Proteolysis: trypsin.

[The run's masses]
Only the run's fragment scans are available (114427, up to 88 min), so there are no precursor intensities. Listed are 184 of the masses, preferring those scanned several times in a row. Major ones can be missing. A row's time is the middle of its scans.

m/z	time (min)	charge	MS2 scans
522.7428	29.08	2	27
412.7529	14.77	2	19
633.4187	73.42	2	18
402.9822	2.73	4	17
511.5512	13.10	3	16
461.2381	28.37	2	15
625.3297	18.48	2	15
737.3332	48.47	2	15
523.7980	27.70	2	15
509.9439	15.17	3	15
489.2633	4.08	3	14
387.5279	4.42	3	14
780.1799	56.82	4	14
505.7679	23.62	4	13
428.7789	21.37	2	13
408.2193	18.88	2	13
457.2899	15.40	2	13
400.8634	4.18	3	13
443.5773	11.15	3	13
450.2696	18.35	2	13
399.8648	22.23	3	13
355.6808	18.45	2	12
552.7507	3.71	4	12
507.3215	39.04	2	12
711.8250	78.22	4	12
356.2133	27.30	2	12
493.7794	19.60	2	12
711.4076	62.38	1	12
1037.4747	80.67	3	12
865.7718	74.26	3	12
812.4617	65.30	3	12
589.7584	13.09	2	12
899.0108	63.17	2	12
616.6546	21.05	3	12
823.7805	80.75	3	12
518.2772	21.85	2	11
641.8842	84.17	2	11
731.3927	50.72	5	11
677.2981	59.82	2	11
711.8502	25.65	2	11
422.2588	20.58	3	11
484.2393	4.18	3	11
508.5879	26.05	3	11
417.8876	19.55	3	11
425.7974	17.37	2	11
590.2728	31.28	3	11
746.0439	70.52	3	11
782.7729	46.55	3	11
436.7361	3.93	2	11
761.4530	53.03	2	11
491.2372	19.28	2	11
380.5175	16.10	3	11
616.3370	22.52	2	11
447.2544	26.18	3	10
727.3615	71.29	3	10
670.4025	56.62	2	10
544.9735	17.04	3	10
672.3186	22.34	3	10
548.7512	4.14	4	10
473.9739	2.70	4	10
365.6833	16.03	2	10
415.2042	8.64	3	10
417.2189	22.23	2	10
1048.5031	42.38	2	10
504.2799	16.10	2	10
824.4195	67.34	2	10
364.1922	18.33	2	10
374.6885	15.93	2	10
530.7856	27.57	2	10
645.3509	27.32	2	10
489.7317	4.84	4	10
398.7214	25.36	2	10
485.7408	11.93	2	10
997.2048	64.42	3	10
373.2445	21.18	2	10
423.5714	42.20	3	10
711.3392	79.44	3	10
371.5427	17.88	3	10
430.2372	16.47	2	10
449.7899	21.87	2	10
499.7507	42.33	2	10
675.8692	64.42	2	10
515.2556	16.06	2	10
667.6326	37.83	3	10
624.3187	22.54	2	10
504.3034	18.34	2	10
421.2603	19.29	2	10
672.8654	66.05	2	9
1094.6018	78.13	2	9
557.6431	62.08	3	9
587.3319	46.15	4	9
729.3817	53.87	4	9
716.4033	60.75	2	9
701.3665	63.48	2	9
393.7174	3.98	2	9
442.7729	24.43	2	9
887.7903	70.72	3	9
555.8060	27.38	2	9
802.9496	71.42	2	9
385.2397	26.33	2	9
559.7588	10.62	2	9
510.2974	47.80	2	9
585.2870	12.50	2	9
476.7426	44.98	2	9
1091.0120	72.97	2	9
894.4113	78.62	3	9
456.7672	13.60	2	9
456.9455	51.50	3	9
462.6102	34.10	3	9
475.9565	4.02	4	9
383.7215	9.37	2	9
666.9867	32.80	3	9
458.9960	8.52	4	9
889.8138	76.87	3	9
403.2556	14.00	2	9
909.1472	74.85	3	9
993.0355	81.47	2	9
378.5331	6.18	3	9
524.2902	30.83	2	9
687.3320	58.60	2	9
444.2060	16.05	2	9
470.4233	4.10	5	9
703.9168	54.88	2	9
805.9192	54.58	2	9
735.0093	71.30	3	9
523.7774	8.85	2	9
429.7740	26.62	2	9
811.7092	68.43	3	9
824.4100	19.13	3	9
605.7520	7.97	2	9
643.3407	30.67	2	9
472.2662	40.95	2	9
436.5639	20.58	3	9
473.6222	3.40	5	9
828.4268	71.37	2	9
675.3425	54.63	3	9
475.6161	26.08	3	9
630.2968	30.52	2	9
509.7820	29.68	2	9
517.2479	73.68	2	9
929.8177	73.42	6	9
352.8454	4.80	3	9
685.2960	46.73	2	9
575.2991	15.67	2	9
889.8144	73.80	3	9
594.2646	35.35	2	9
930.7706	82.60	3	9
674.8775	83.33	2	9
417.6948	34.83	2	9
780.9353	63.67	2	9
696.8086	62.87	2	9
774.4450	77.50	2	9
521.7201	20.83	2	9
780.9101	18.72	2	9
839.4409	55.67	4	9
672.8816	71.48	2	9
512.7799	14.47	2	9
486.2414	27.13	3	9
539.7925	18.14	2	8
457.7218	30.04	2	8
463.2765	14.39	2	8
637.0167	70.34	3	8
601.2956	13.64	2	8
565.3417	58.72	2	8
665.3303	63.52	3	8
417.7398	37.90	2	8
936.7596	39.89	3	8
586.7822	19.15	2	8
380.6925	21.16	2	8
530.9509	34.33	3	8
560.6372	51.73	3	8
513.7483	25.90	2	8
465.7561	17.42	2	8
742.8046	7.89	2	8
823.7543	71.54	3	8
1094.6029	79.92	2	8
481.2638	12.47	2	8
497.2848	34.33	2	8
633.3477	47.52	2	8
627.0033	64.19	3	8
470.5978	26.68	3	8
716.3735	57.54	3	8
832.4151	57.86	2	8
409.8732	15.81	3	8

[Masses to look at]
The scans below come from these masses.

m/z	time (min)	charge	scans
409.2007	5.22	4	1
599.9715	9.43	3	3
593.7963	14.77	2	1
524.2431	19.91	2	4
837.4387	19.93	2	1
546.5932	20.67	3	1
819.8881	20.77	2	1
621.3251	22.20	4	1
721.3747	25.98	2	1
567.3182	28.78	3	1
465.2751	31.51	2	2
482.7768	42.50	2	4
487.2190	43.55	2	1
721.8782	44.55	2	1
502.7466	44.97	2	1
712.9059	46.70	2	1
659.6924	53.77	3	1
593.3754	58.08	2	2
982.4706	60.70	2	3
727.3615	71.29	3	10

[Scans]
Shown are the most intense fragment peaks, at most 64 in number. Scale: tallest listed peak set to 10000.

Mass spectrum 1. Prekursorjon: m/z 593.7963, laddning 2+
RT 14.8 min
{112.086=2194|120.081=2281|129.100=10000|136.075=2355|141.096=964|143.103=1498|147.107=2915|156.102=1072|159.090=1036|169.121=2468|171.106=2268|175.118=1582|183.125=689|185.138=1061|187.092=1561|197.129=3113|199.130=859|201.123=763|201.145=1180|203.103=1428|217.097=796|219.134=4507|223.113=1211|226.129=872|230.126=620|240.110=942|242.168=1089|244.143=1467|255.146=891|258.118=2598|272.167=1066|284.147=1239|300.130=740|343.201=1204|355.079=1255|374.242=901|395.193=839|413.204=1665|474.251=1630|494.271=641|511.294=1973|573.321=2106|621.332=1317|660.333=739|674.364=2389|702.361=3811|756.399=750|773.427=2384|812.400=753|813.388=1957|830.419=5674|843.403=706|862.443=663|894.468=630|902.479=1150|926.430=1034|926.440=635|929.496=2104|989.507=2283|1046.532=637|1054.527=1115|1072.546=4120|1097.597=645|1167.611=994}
Ranked matches:
#1 EGAVQEVMAPR 99%
Annotated peaks: 175.118 [y1] | 272.167 [y2] | 474.251 [y4] | 573.321 [y5] | 702.361 [y6] | 830.419 [y7] | 929.496 [y8] | 255.146 [y2-NH3] | 812.400 [y7-H2O] | 813.388 [y7-NH3] | 112.086 [immonium R-NH3]

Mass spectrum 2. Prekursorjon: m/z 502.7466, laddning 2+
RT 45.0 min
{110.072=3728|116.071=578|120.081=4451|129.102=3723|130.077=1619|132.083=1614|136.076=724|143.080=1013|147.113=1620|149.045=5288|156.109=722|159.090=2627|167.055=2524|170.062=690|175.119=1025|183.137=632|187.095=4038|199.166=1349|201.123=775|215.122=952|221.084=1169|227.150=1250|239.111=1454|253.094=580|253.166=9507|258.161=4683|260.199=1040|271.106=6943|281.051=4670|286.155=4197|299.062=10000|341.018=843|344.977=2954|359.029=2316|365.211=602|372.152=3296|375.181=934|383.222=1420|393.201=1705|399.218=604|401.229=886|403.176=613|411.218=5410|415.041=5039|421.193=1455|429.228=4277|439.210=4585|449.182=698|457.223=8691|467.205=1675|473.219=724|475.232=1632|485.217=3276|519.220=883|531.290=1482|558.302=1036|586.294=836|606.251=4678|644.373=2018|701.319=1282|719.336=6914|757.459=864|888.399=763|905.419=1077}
Ranked matches:
#1 VWLSFTHD 99%
Annotated peaks: 271.106 [y2] | 372.152 [y3] | 519.220 [y4] | 606.251 [y5] | 719.336 [y6] | 905.419 [y7] | 286.155 [b2] | 253.094 [y2-H2O] | 701.319 [y6-H2O] | 258.161 [a2] | 110.072 [immonium H] | 120.081 [immonium F] | 159.090 [immonium W]

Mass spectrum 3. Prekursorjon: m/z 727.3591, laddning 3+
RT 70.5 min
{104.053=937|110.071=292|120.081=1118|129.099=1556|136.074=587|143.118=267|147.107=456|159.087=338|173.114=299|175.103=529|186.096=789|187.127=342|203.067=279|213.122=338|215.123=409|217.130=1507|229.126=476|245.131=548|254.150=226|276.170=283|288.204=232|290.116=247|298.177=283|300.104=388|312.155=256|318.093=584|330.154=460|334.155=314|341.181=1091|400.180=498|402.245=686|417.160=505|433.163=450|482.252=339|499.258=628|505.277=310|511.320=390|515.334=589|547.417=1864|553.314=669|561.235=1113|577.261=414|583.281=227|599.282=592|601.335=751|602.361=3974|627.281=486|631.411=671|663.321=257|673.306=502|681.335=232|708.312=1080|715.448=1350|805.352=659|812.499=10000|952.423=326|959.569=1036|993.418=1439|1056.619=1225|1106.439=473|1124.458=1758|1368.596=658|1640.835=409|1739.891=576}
Ranked matches:
#1 DADVFKN(+0.98)GEM(+15.99)PFPISLAVGR 90%
Annotated peaks: 402.245 [y4] | 515.334 [y5] | 602.361 [y6] | 715.448 [y7] | 812.499 [y8] | 959.569 [y9] | 1056.619 [y10] | 1124.458 [b10] | 1368.596 [b12] | 330.154 [b6-NH3²⁺] | 1106.439 [b10-H2O] | 245.131 [internal PF] | 276.170 [internal FK] | 298.177 [internal PIS] | 104.053 [immonium M] | 120.081 [immonium F]

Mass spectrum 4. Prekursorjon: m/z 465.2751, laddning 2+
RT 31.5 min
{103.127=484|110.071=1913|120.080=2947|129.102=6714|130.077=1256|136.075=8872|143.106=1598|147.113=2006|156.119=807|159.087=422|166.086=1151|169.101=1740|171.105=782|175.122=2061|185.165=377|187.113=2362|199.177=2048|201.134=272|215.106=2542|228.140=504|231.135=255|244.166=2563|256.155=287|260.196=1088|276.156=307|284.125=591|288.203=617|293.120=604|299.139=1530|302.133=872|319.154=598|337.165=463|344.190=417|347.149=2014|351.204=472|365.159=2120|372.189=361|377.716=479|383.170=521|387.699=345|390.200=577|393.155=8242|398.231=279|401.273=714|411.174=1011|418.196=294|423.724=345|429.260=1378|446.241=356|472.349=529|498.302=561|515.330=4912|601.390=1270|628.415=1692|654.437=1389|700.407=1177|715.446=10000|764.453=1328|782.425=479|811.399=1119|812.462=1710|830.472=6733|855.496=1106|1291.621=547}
Ranked matches:
#1 VDSINLLR 99%
Annotated peaks: 175.122 [y1] | 288.203 [y2] | 515.330 [y4] | 628.415 [y5] | 715.446 [y6] | 830.472 [y7] | 302.133 [b3] | 498.302 [y4-NH3] | 812.462 [y7-H2O] | 284.125 [b3-H2O]

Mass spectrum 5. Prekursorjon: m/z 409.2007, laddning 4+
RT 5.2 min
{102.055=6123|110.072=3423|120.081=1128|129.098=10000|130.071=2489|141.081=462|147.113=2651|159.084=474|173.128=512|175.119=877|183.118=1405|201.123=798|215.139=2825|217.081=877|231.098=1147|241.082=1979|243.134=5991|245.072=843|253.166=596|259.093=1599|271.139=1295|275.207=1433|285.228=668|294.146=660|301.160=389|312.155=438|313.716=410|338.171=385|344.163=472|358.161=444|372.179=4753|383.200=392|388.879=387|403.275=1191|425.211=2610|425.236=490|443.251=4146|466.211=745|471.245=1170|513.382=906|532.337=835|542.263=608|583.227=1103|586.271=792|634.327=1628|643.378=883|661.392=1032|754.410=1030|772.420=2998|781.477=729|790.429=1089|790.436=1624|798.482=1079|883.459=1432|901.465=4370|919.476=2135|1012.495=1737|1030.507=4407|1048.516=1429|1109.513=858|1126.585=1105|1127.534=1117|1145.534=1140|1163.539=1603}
Ranked matches:
#1 LEEVDEEEEEKKK 99%
Annotated peaks: 147.113 [y1] | 275.207 [y2] | 661.392 [y5] | 790.429 [y6] | 919.476 [y7] | 1048.516 [y8] | 1163.539 [y9] | 243.134 [b2] | 372.179 [b3] | 471.245 [b4] | 586.271 [b5] | 643.378 [y5-H2O] | 772.420 [y6-H2O] | 901.465 [y7-H2O] | 1030.507 [y8-H2O] | 1145.534 [y9-H2O] | 215.139 [a2] | 443.251 [a4] | 358.161 [internal EEV] | 102.055 [immonium E]

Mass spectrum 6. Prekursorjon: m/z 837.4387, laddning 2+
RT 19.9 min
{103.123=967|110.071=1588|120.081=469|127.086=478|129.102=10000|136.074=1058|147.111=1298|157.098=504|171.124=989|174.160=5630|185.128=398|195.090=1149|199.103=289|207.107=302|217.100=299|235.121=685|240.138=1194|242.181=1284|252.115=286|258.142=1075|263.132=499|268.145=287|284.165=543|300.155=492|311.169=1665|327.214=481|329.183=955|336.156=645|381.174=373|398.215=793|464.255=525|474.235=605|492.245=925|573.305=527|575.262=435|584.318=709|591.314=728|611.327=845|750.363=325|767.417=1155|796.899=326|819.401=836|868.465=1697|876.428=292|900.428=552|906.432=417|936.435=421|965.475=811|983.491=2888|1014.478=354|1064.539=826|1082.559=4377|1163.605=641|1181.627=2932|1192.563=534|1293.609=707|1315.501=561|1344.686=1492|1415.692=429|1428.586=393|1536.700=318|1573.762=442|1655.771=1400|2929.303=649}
Ranked matches:
#1 GVTAYVVDTGVNVNHK isolated at M+1 99%
Annotated peaks: 147.111 [y1] | 398.215 [y3] | 611.327 [y5] | 767.417 [y7] | 868.465 [y8] | 983.491 [y9] | 1082.559 [y10] | 1181.627 [y11] | 1344.686 [y12] | 157.098 [b2] | 258.142 [b3] | 329.183 [b4] | 492.245 [b5] | 591.314 [b6] | 965.475 [y9-H2O] | 1064.539 [y10-H2O] | 311.169 [b4-H2O] | 474.235 [b5-H2O] | 573.305 [b6-H2O] | 129.102 [a2] | 336.156 [internal TAY] | 110.071 [immonium H] | 136.074 [immonium Y]

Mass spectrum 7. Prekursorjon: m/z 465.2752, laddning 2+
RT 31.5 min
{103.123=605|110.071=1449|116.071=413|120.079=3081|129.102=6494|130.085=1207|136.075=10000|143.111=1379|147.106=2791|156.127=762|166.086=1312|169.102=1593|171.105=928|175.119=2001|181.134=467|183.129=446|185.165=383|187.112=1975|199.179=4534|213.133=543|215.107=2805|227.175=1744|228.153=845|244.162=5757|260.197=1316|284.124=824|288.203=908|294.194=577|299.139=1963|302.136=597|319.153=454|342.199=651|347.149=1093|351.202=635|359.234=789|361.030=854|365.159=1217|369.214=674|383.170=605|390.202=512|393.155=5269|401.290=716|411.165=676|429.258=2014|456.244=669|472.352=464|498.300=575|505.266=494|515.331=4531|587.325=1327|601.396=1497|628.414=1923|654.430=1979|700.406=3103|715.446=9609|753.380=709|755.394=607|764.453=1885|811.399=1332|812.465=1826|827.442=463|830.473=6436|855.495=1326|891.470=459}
The same precursor as scan 4 and at about the same time. Recurring here: that scan's b3, y1, y2, y4, y5, y6 and y7.
Ranked matches:
#1 VDSINLLR 99%
Annotated peaks: 175.119 [y1] | 288.203 [y2] | 401.290 [y3] | 515.331 [y4] | 628.414 [y5] | 715.446 [y6] | 830.473 [y7] | 302.136 [b3] | 498.300 [y4-NH3] | 812.465 [y7-H2O] | 284.124 [b3-H2O]

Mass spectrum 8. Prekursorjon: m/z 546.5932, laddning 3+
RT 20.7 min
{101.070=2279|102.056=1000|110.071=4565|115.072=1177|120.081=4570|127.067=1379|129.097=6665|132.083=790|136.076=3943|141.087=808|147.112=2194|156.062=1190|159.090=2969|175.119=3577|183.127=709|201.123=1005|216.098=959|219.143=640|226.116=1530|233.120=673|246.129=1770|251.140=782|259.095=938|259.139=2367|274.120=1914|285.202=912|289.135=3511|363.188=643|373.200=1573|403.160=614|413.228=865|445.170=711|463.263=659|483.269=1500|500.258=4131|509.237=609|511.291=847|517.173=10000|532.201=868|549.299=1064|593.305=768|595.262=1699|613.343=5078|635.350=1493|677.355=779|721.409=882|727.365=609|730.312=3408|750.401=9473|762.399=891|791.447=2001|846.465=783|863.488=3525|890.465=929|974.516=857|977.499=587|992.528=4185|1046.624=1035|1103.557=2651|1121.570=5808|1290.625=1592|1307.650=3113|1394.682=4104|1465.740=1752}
Ranked matches:
#1 DGASWEEIHLSTHR 99%
Annotated peaks: 175.119 [y1] | 413.228 [y3] | 500.258 [y4] | 613.343 [y5] | 750.401 [y6] | 863.488 [y7] | 992.528 [y8] | 1121.570 [y9] | 1307.650 [y10] | 1394.682 [y11] | 846.465 [y7-NH3] | 974.516 [y8-H2O] | 1103.557 [y9-H2O] | 1290.625 [y10-NH3] | 216.098 [a3] | 201.123 [internal LS] | 259.095 [internal EE] | 274.120 [internal SW] | 403.160 [internal SWE] | 445.170 [internal WEE] | 509.237 [internal EEIH] | 532.201 [internal SWEE] | 102.056 [immonium E] | 110.071 [immonium H] | 159.090 [immonium W]

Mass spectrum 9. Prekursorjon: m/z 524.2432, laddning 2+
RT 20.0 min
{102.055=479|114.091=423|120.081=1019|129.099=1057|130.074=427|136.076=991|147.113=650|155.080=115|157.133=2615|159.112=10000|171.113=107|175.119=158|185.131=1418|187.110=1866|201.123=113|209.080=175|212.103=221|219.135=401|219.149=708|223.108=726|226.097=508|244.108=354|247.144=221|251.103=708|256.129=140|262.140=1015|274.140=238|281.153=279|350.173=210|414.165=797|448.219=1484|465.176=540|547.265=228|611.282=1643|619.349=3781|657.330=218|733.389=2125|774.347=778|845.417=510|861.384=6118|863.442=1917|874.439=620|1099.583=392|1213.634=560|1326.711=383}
Ranked matches:
#1 SVSYYWDK 99%
Annotated peaks: 147.113 [y1] | 262.140 [y2] | 448.219 [y3] | 611.282 [y4] | 774.347 [y5] | 861.384 [y6] | 187.110 [b2] | 274.140 [b3] | 256.129 [b3-H2O] | 159.112 [a2] | 223.108 [internal SY-CO] | 251.103 [internal SY] | 350.173 [internal VSY] | 414.165 [internal SYY] | 465.176 [internal YWD] | 136.076 [immonium Y]

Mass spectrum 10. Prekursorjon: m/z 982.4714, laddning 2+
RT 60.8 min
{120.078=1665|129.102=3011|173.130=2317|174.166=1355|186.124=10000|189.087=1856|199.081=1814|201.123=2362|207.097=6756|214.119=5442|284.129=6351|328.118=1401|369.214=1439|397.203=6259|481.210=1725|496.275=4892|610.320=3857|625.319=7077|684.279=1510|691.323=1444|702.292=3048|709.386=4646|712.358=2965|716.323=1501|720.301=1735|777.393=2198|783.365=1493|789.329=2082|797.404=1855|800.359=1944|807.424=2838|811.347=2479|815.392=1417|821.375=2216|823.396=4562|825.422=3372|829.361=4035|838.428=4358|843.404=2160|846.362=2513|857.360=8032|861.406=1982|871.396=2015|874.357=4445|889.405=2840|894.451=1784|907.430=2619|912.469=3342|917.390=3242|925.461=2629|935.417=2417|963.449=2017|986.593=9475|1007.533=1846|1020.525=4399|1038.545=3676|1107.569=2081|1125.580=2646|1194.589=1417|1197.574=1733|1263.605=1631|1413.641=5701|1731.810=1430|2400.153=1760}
Ranked matches: unidentified

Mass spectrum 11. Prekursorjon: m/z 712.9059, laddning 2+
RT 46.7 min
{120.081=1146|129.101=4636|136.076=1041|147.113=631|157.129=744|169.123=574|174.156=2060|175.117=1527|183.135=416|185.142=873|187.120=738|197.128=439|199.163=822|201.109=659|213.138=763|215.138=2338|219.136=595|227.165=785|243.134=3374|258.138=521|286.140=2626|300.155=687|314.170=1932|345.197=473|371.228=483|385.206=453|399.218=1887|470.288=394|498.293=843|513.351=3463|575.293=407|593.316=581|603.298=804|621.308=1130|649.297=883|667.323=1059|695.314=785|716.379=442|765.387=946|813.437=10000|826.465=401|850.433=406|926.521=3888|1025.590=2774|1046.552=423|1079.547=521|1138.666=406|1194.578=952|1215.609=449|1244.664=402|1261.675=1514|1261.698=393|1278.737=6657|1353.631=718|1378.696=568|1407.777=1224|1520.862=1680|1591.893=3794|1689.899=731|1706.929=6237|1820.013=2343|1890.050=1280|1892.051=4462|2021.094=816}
Ranked matches:
#1 GDLLVLPAGIYHR isolated at M+1 99%
Annotated peaks: 175.117 [y1] | 716.379 [y6] | 813.437 [y7] | 926.521 [y8] | 1025.590 [y9] | 1138.666 [y10] | 286.140 [b3] | 498.293 [b5] | 136.076 [immonium Y]

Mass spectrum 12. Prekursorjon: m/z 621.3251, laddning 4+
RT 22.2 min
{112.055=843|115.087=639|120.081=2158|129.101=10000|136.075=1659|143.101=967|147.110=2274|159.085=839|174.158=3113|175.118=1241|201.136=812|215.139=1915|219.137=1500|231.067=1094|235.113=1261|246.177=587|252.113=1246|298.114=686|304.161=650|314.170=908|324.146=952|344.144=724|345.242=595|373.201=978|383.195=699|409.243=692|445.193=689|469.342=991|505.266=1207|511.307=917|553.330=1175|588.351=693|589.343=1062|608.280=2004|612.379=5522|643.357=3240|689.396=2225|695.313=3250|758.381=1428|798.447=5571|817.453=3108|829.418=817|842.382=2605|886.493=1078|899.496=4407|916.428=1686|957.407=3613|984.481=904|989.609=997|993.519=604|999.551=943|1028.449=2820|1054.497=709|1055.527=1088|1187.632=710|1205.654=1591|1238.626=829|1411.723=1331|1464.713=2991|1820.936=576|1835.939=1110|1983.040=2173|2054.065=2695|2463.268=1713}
Ranked matches:
#1 QGEIAFEERPVPEIKDPHYVK isolated at M+1 90%
Annotated peaks: 246.177 [y2] | 409.243 [y3] | 643.357 [y5] | 758.381 [y6] | 886.493 [y7] | 999.551 [y8] | 1835.939 [y15] | 1983.040 [y16] | 2054.065 [y17] | 129.101 [y1-H2O] | 1238.626 [b11-H2O] | 1464.713 [b13-H2O] | 1820.936 [b16-H2O] | 314.170 [internal EIA] | 120.081 [immonium F] | 136.075 [immonium Y]

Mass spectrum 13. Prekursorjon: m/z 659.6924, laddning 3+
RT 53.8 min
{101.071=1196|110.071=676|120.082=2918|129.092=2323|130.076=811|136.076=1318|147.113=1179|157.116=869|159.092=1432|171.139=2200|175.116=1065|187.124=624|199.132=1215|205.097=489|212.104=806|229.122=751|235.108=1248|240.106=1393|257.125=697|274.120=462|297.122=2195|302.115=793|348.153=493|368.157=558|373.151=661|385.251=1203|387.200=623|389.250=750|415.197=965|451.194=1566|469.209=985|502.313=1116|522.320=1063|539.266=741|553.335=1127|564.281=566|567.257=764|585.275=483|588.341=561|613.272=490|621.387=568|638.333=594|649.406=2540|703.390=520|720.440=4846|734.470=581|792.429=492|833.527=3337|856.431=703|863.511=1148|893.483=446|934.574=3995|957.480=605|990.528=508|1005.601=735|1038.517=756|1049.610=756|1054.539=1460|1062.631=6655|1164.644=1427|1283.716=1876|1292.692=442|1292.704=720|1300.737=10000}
Ranked matches:
#1 VVDWALQDSVELVHPIR isolated at M+1 90%
Annotated peaks: 175.116 [y1] | 385.251 [y3] | 522.320 [y4] | 621.387 [y5] | 734.470 [y6] | 863.511 [y7] | 1049.610 [y9] | 1164.644 [y10] | 1292.692 [y11] | 703.390 [y12²⁺] | 638.333 [y11-NH3²⁺] | 101.071 [immonium Q] | 110.071 [immonium H] | 159.092 [immonium W]

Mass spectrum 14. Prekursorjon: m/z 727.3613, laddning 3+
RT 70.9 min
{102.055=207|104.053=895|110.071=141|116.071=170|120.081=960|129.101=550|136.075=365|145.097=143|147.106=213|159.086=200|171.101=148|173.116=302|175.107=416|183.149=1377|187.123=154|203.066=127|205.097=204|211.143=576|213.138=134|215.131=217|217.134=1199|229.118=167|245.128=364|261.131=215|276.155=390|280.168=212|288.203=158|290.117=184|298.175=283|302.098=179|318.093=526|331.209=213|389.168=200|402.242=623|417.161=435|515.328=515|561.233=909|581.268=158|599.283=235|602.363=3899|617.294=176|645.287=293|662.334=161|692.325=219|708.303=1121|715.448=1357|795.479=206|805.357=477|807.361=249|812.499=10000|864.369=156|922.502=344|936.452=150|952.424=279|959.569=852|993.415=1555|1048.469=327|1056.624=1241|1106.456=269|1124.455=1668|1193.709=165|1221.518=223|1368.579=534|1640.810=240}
Same precursor as scan 3 and at about the same time. Shared peaks include scan 3's b12, y4, y5, y6, y7, y8, y9 and y10.
Ranked matches:
#1 DADVFKN(+0.98)GEM(+15.99)PFPISLAVGR 80%
Annotated peaks: 331.209 [y3] | 402.242 [y4] | 515.328 [y5] | 602.363 [y6] | 715.448 [y7] | 812.499 [y8] | 959.569 [y9] | 1056.624 [y10] | 302.098 [b3] | 1124.455 [b10] | 1221.518 [b11] | 1368.579 [b12] | 795.479 [y8-NH3] | 1106.456 [b10-H2O] | 183.149 [internal PI-CO] | 211.143 [internal PI] | 217.134 [internal PF-CO] | 245.128 [internal PF] | 280.168 [internal PIS-H2O] | 298.175 [internal PIS] | 102.055 [immonium E] | 104.053 [immonium M] | 120.081 [immonium F]

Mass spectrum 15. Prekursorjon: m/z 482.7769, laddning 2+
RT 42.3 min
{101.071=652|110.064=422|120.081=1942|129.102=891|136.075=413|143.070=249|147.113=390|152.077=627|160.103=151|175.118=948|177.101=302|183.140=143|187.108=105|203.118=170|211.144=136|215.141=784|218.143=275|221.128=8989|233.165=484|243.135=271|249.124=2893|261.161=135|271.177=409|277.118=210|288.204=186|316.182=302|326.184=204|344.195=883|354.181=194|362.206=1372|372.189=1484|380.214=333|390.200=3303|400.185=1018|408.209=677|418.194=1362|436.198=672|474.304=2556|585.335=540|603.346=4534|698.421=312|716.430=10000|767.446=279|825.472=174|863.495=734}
Ranked matches:
#1 TFLESVIR 99%
Annotated peaks: 175.118 [y1] | 288.204 [y2] | 474.304 [y4] | 603.346 [y5] | 716.430 [y6] | 863.495 [y7] | 249.124 [b2] | 362.206 [b3] | 271.177 [y2-NH3] | 585.335 [y5-H2O] | 698.421 [y6-H2O] | 344.195 [b3-H2O] | 221.128 [a2] | 187.108 [internal SV] | 215.141 [internal LE-CO] | 233.165 [internal FL-CO] | 243.135 [internal LE] | 261.161 [internal FL] | 372.189 [internal FLE-H2O] | 390.200 [internal FLE] | 120.081 [immonium F]

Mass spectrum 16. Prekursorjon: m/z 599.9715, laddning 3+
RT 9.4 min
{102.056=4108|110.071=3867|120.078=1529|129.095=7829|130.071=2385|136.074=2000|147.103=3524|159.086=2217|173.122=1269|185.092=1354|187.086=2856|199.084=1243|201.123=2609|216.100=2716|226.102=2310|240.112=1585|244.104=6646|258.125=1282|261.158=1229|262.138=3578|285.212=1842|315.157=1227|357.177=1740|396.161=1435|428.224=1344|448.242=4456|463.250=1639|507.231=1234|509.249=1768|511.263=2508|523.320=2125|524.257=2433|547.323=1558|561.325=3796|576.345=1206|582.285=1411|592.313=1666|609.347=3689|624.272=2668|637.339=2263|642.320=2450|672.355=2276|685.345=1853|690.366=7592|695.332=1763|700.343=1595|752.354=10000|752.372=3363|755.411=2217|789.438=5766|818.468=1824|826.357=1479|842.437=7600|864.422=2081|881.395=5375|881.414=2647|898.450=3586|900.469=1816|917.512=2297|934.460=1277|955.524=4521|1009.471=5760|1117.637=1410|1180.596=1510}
Ranked matches:
#1 KHGSNIDEQVEISVDK 99%
Annotated peaks: 262.138 [y2] | 448.242 [y4] | 561.325 [y5] | 690.366 [y6] | 789.438 [y7] | 524.257 [b5] | 637.339 [b6] | 752.372 [b7] | 881.414 [b8] | 1009.471 [b9] | 672.355 [y6-H2O] | 900.469 [y8-NH3] | 507.231 [b5-NH3] | 609.347 [a6] | 357.177 [internal EQV] | 396.161 [internal HGSN] | 102.056 [immonium E] | 110.071 [immonium H]

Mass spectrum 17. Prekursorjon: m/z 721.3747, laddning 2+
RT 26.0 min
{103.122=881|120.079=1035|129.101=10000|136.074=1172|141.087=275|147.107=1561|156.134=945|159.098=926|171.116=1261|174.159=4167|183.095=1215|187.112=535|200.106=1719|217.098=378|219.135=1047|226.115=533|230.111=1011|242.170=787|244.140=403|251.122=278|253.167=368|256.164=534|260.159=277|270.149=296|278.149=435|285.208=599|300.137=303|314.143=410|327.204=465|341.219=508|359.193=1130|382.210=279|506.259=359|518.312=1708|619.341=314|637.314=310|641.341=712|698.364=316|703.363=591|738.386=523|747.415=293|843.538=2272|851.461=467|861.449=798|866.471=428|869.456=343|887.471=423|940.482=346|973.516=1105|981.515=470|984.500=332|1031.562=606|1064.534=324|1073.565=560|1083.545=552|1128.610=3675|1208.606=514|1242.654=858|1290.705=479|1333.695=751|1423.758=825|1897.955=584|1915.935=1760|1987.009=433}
Ranked matches:
#1 AQNPGLNQVEIMK 99%
Annotated peaks: 278.149 [y2] | 619.341 [y5] | 747.415 [y6] | 861.449 [y7] | 1031.562 [y9] | 1128.610 [y10] | 1242.654 [y11] | 200.106 [b2] | 314.143 [b3] | 129.101 [y1-H2O]

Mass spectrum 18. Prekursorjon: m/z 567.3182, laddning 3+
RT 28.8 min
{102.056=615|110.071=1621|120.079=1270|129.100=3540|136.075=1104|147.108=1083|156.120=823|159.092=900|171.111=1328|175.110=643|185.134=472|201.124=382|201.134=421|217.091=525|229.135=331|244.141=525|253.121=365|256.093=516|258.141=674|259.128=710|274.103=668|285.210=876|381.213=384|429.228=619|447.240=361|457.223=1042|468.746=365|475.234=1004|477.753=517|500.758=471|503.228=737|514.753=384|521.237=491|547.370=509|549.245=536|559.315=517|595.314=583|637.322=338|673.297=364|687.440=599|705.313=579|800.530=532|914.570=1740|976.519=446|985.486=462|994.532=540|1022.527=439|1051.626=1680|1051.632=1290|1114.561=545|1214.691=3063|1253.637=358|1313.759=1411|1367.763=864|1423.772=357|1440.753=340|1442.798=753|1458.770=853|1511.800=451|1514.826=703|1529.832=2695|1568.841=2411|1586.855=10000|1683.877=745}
Ranked matches: no confident match

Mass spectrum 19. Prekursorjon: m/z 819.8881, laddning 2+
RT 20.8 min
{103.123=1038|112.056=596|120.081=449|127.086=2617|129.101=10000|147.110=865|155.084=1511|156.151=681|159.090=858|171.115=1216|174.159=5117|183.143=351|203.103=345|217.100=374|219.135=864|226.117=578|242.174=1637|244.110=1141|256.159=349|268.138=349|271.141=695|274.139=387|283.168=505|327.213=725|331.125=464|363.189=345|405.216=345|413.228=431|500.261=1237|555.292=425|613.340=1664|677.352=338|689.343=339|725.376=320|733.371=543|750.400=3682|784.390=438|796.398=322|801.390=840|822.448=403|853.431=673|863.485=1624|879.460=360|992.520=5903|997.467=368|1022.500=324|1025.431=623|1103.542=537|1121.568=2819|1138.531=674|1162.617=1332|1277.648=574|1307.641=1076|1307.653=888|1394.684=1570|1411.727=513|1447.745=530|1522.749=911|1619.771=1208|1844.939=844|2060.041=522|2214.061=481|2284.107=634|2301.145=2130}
Ranked matches:
#1 DGASWEEIHLSTHR isolated at M+1 99%
Annotated peaks: 413.228 [y3] | 500.261 [y4] | 613.340 [y5] | 750.400 [y6] | 863.485 [y7] | 992.520 [y8] | 1121.568 [y9] | 1307.653 [y10] | 1394.684 [y11] | 733.371 [y12²⁺] | 1522.749 [y13] | 331.125 [b4] | 1025.431 [b9] | 1138.531 [b10] | 1103.542 [y9-H2O] | 689.343 [y11-NH3²⁺] | 159.090 [immonium W]

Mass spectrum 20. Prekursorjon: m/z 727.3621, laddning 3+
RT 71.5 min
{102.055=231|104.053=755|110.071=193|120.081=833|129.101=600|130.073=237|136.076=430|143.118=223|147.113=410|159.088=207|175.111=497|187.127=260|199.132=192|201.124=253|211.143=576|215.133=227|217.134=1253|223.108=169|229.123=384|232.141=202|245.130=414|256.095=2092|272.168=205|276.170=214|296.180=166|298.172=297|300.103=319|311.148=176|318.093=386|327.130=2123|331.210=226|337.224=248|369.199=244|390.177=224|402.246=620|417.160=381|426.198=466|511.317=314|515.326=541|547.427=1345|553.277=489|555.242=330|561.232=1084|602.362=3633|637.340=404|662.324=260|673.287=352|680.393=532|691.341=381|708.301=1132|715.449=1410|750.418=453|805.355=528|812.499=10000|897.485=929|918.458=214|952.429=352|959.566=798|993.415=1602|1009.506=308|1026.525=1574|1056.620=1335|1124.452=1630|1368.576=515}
The same precursor as scan 3. Shared peaks include scan 3's b12, y4, y5, y6, y7, y8, y9 and y10.
Ranked matches:
#1 DADVFKN(+0.98)GEM(+15.99)PFPISLAVGR 90%
Annotated peaks: 232.141 [y2] | 331.210 [y3] | 402.246 [y4] | 515.326 [y5] | 602.362 [y6] | 715.449 [y7] | 812.499 [y8] | 959.566 [y9] | 1056.620 [y10] | 1124.452 [b10] | 1368.576 [b12] | 201.124 [internal IS] | 211.143 [internal PI] | 217.134 [internal PF-CO] | 245.130 [internal PF] | 276.170 [internal FK] | 102.055 [immonium E] | 104.053 [immonium M] | 120.081 [immonium F]

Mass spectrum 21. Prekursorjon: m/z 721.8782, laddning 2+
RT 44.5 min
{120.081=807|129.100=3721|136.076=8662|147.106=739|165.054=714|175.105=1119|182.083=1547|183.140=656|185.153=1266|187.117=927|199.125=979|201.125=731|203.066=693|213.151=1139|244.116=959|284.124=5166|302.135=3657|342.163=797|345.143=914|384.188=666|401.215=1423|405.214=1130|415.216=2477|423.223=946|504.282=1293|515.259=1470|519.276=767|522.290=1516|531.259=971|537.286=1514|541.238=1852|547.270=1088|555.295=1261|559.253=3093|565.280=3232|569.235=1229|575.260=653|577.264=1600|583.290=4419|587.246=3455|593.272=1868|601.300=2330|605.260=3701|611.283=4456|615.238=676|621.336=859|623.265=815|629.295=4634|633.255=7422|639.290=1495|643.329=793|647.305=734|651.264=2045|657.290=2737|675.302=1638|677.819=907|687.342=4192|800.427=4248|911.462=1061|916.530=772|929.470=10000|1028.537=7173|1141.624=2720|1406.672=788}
Ranked matches:
#1 DSVLVELTANPER 99%
Annotated peaks: 401.215 [y3] | 515.259 [y4] | 687.342 [y6] | 800.427 [y7] | 929.470 [y8] | 1028.537 [y9] | 1141.624 [y10] | 203.066 [b2] | 302.135 [b3] | 415.216 [b4] | 643.329 [b6] | 384.188 [y3-NH3] | 911.462 [y8-H2O] | 284.124 [b3-H2O]

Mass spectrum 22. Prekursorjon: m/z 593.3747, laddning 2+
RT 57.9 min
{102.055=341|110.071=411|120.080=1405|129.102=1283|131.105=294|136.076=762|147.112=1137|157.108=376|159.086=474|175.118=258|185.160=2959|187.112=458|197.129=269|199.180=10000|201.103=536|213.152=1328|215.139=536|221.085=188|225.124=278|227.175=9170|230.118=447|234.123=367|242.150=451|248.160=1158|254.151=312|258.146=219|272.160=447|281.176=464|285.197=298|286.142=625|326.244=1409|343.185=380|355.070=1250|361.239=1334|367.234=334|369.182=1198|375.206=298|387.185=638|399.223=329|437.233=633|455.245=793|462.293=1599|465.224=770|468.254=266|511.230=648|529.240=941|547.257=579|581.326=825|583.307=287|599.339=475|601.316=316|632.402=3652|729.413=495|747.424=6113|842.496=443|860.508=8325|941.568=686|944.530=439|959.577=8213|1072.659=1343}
Ranked matches:
#1 LLVLDGLTLTK 99%
Annotated peaks: 147.112 [y1] | 248.160 [y2] | 462.293 [y4] | 632.402 [y6] | 747.424 [y7] | 860.508 [y8] | 959.577 [y9] | 1072.659 [y10] | 227.175 [b2] | 326.244 [b3] | 129.102 [y1-H2O] | 729.413 [y7-H2O] | 842.496 [y8-H2O] | 941.568 [y9-H2O] | 199.180 [a2] | 197.129 [internal LT-H2O] | 215.139 [internal LT] | 254.151 [internal GLT-H2O] | 272.160 [internal GLT] | 387.185 [internal DGLT] | 399.223 [internal LDGL]

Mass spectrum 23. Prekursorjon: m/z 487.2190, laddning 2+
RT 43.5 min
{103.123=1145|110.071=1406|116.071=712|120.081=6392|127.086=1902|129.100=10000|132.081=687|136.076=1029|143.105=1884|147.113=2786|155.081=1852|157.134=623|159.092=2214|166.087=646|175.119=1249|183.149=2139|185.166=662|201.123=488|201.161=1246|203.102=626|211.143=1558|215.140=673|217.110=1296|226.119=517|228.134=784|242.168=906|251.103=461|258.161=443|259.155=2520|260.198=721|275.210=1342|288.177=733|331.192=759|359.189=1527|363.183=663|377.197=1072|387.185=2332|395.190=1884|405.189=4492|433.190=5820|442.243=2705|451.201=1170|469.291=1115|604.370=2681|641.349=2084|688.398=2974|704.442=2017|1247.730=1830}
Ranked matches: none found

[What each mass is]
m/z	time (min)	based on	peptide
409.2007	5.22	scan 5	LEEVDEEEEEKKK
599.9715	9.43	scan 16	KHGSNIDEQVEISVDK
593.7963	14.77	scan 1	EGAVQEVMAPR
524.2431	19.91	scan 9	SVSYYWDK
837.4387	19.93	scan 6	GVTAYVVDTGVNVNHK isolated at M+1
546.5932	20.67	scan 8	DGASWEEIHLSTHR
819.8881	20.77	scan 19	DGASWEEIHLSTHR isolated at M+1
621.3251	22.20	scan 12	QGEIAFEERPVPEIKDPHYVK isolated at M+1
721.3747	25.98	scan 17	AQNPGLNQVEIMK
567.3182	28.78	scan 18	no label
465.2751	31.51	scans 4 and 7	VDSINLLR
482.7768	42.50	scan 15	TFLESVIR
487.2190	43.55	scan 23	no label
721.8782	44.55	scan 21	DSVLVELTANPER
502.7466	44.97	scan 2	VWLSFTHD
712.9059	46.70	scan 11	GDLLVLPAGIYHR isolated at M+1
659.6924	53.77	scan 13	VVDWALQDSVELVHPIR isolated at M+1
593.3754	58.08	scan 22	LLVLDGLTLTK
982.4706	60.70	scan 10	no label
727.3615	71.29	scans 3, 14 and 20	DADVFKN(+0.98)GEM(+15.99)PFPISLAVGR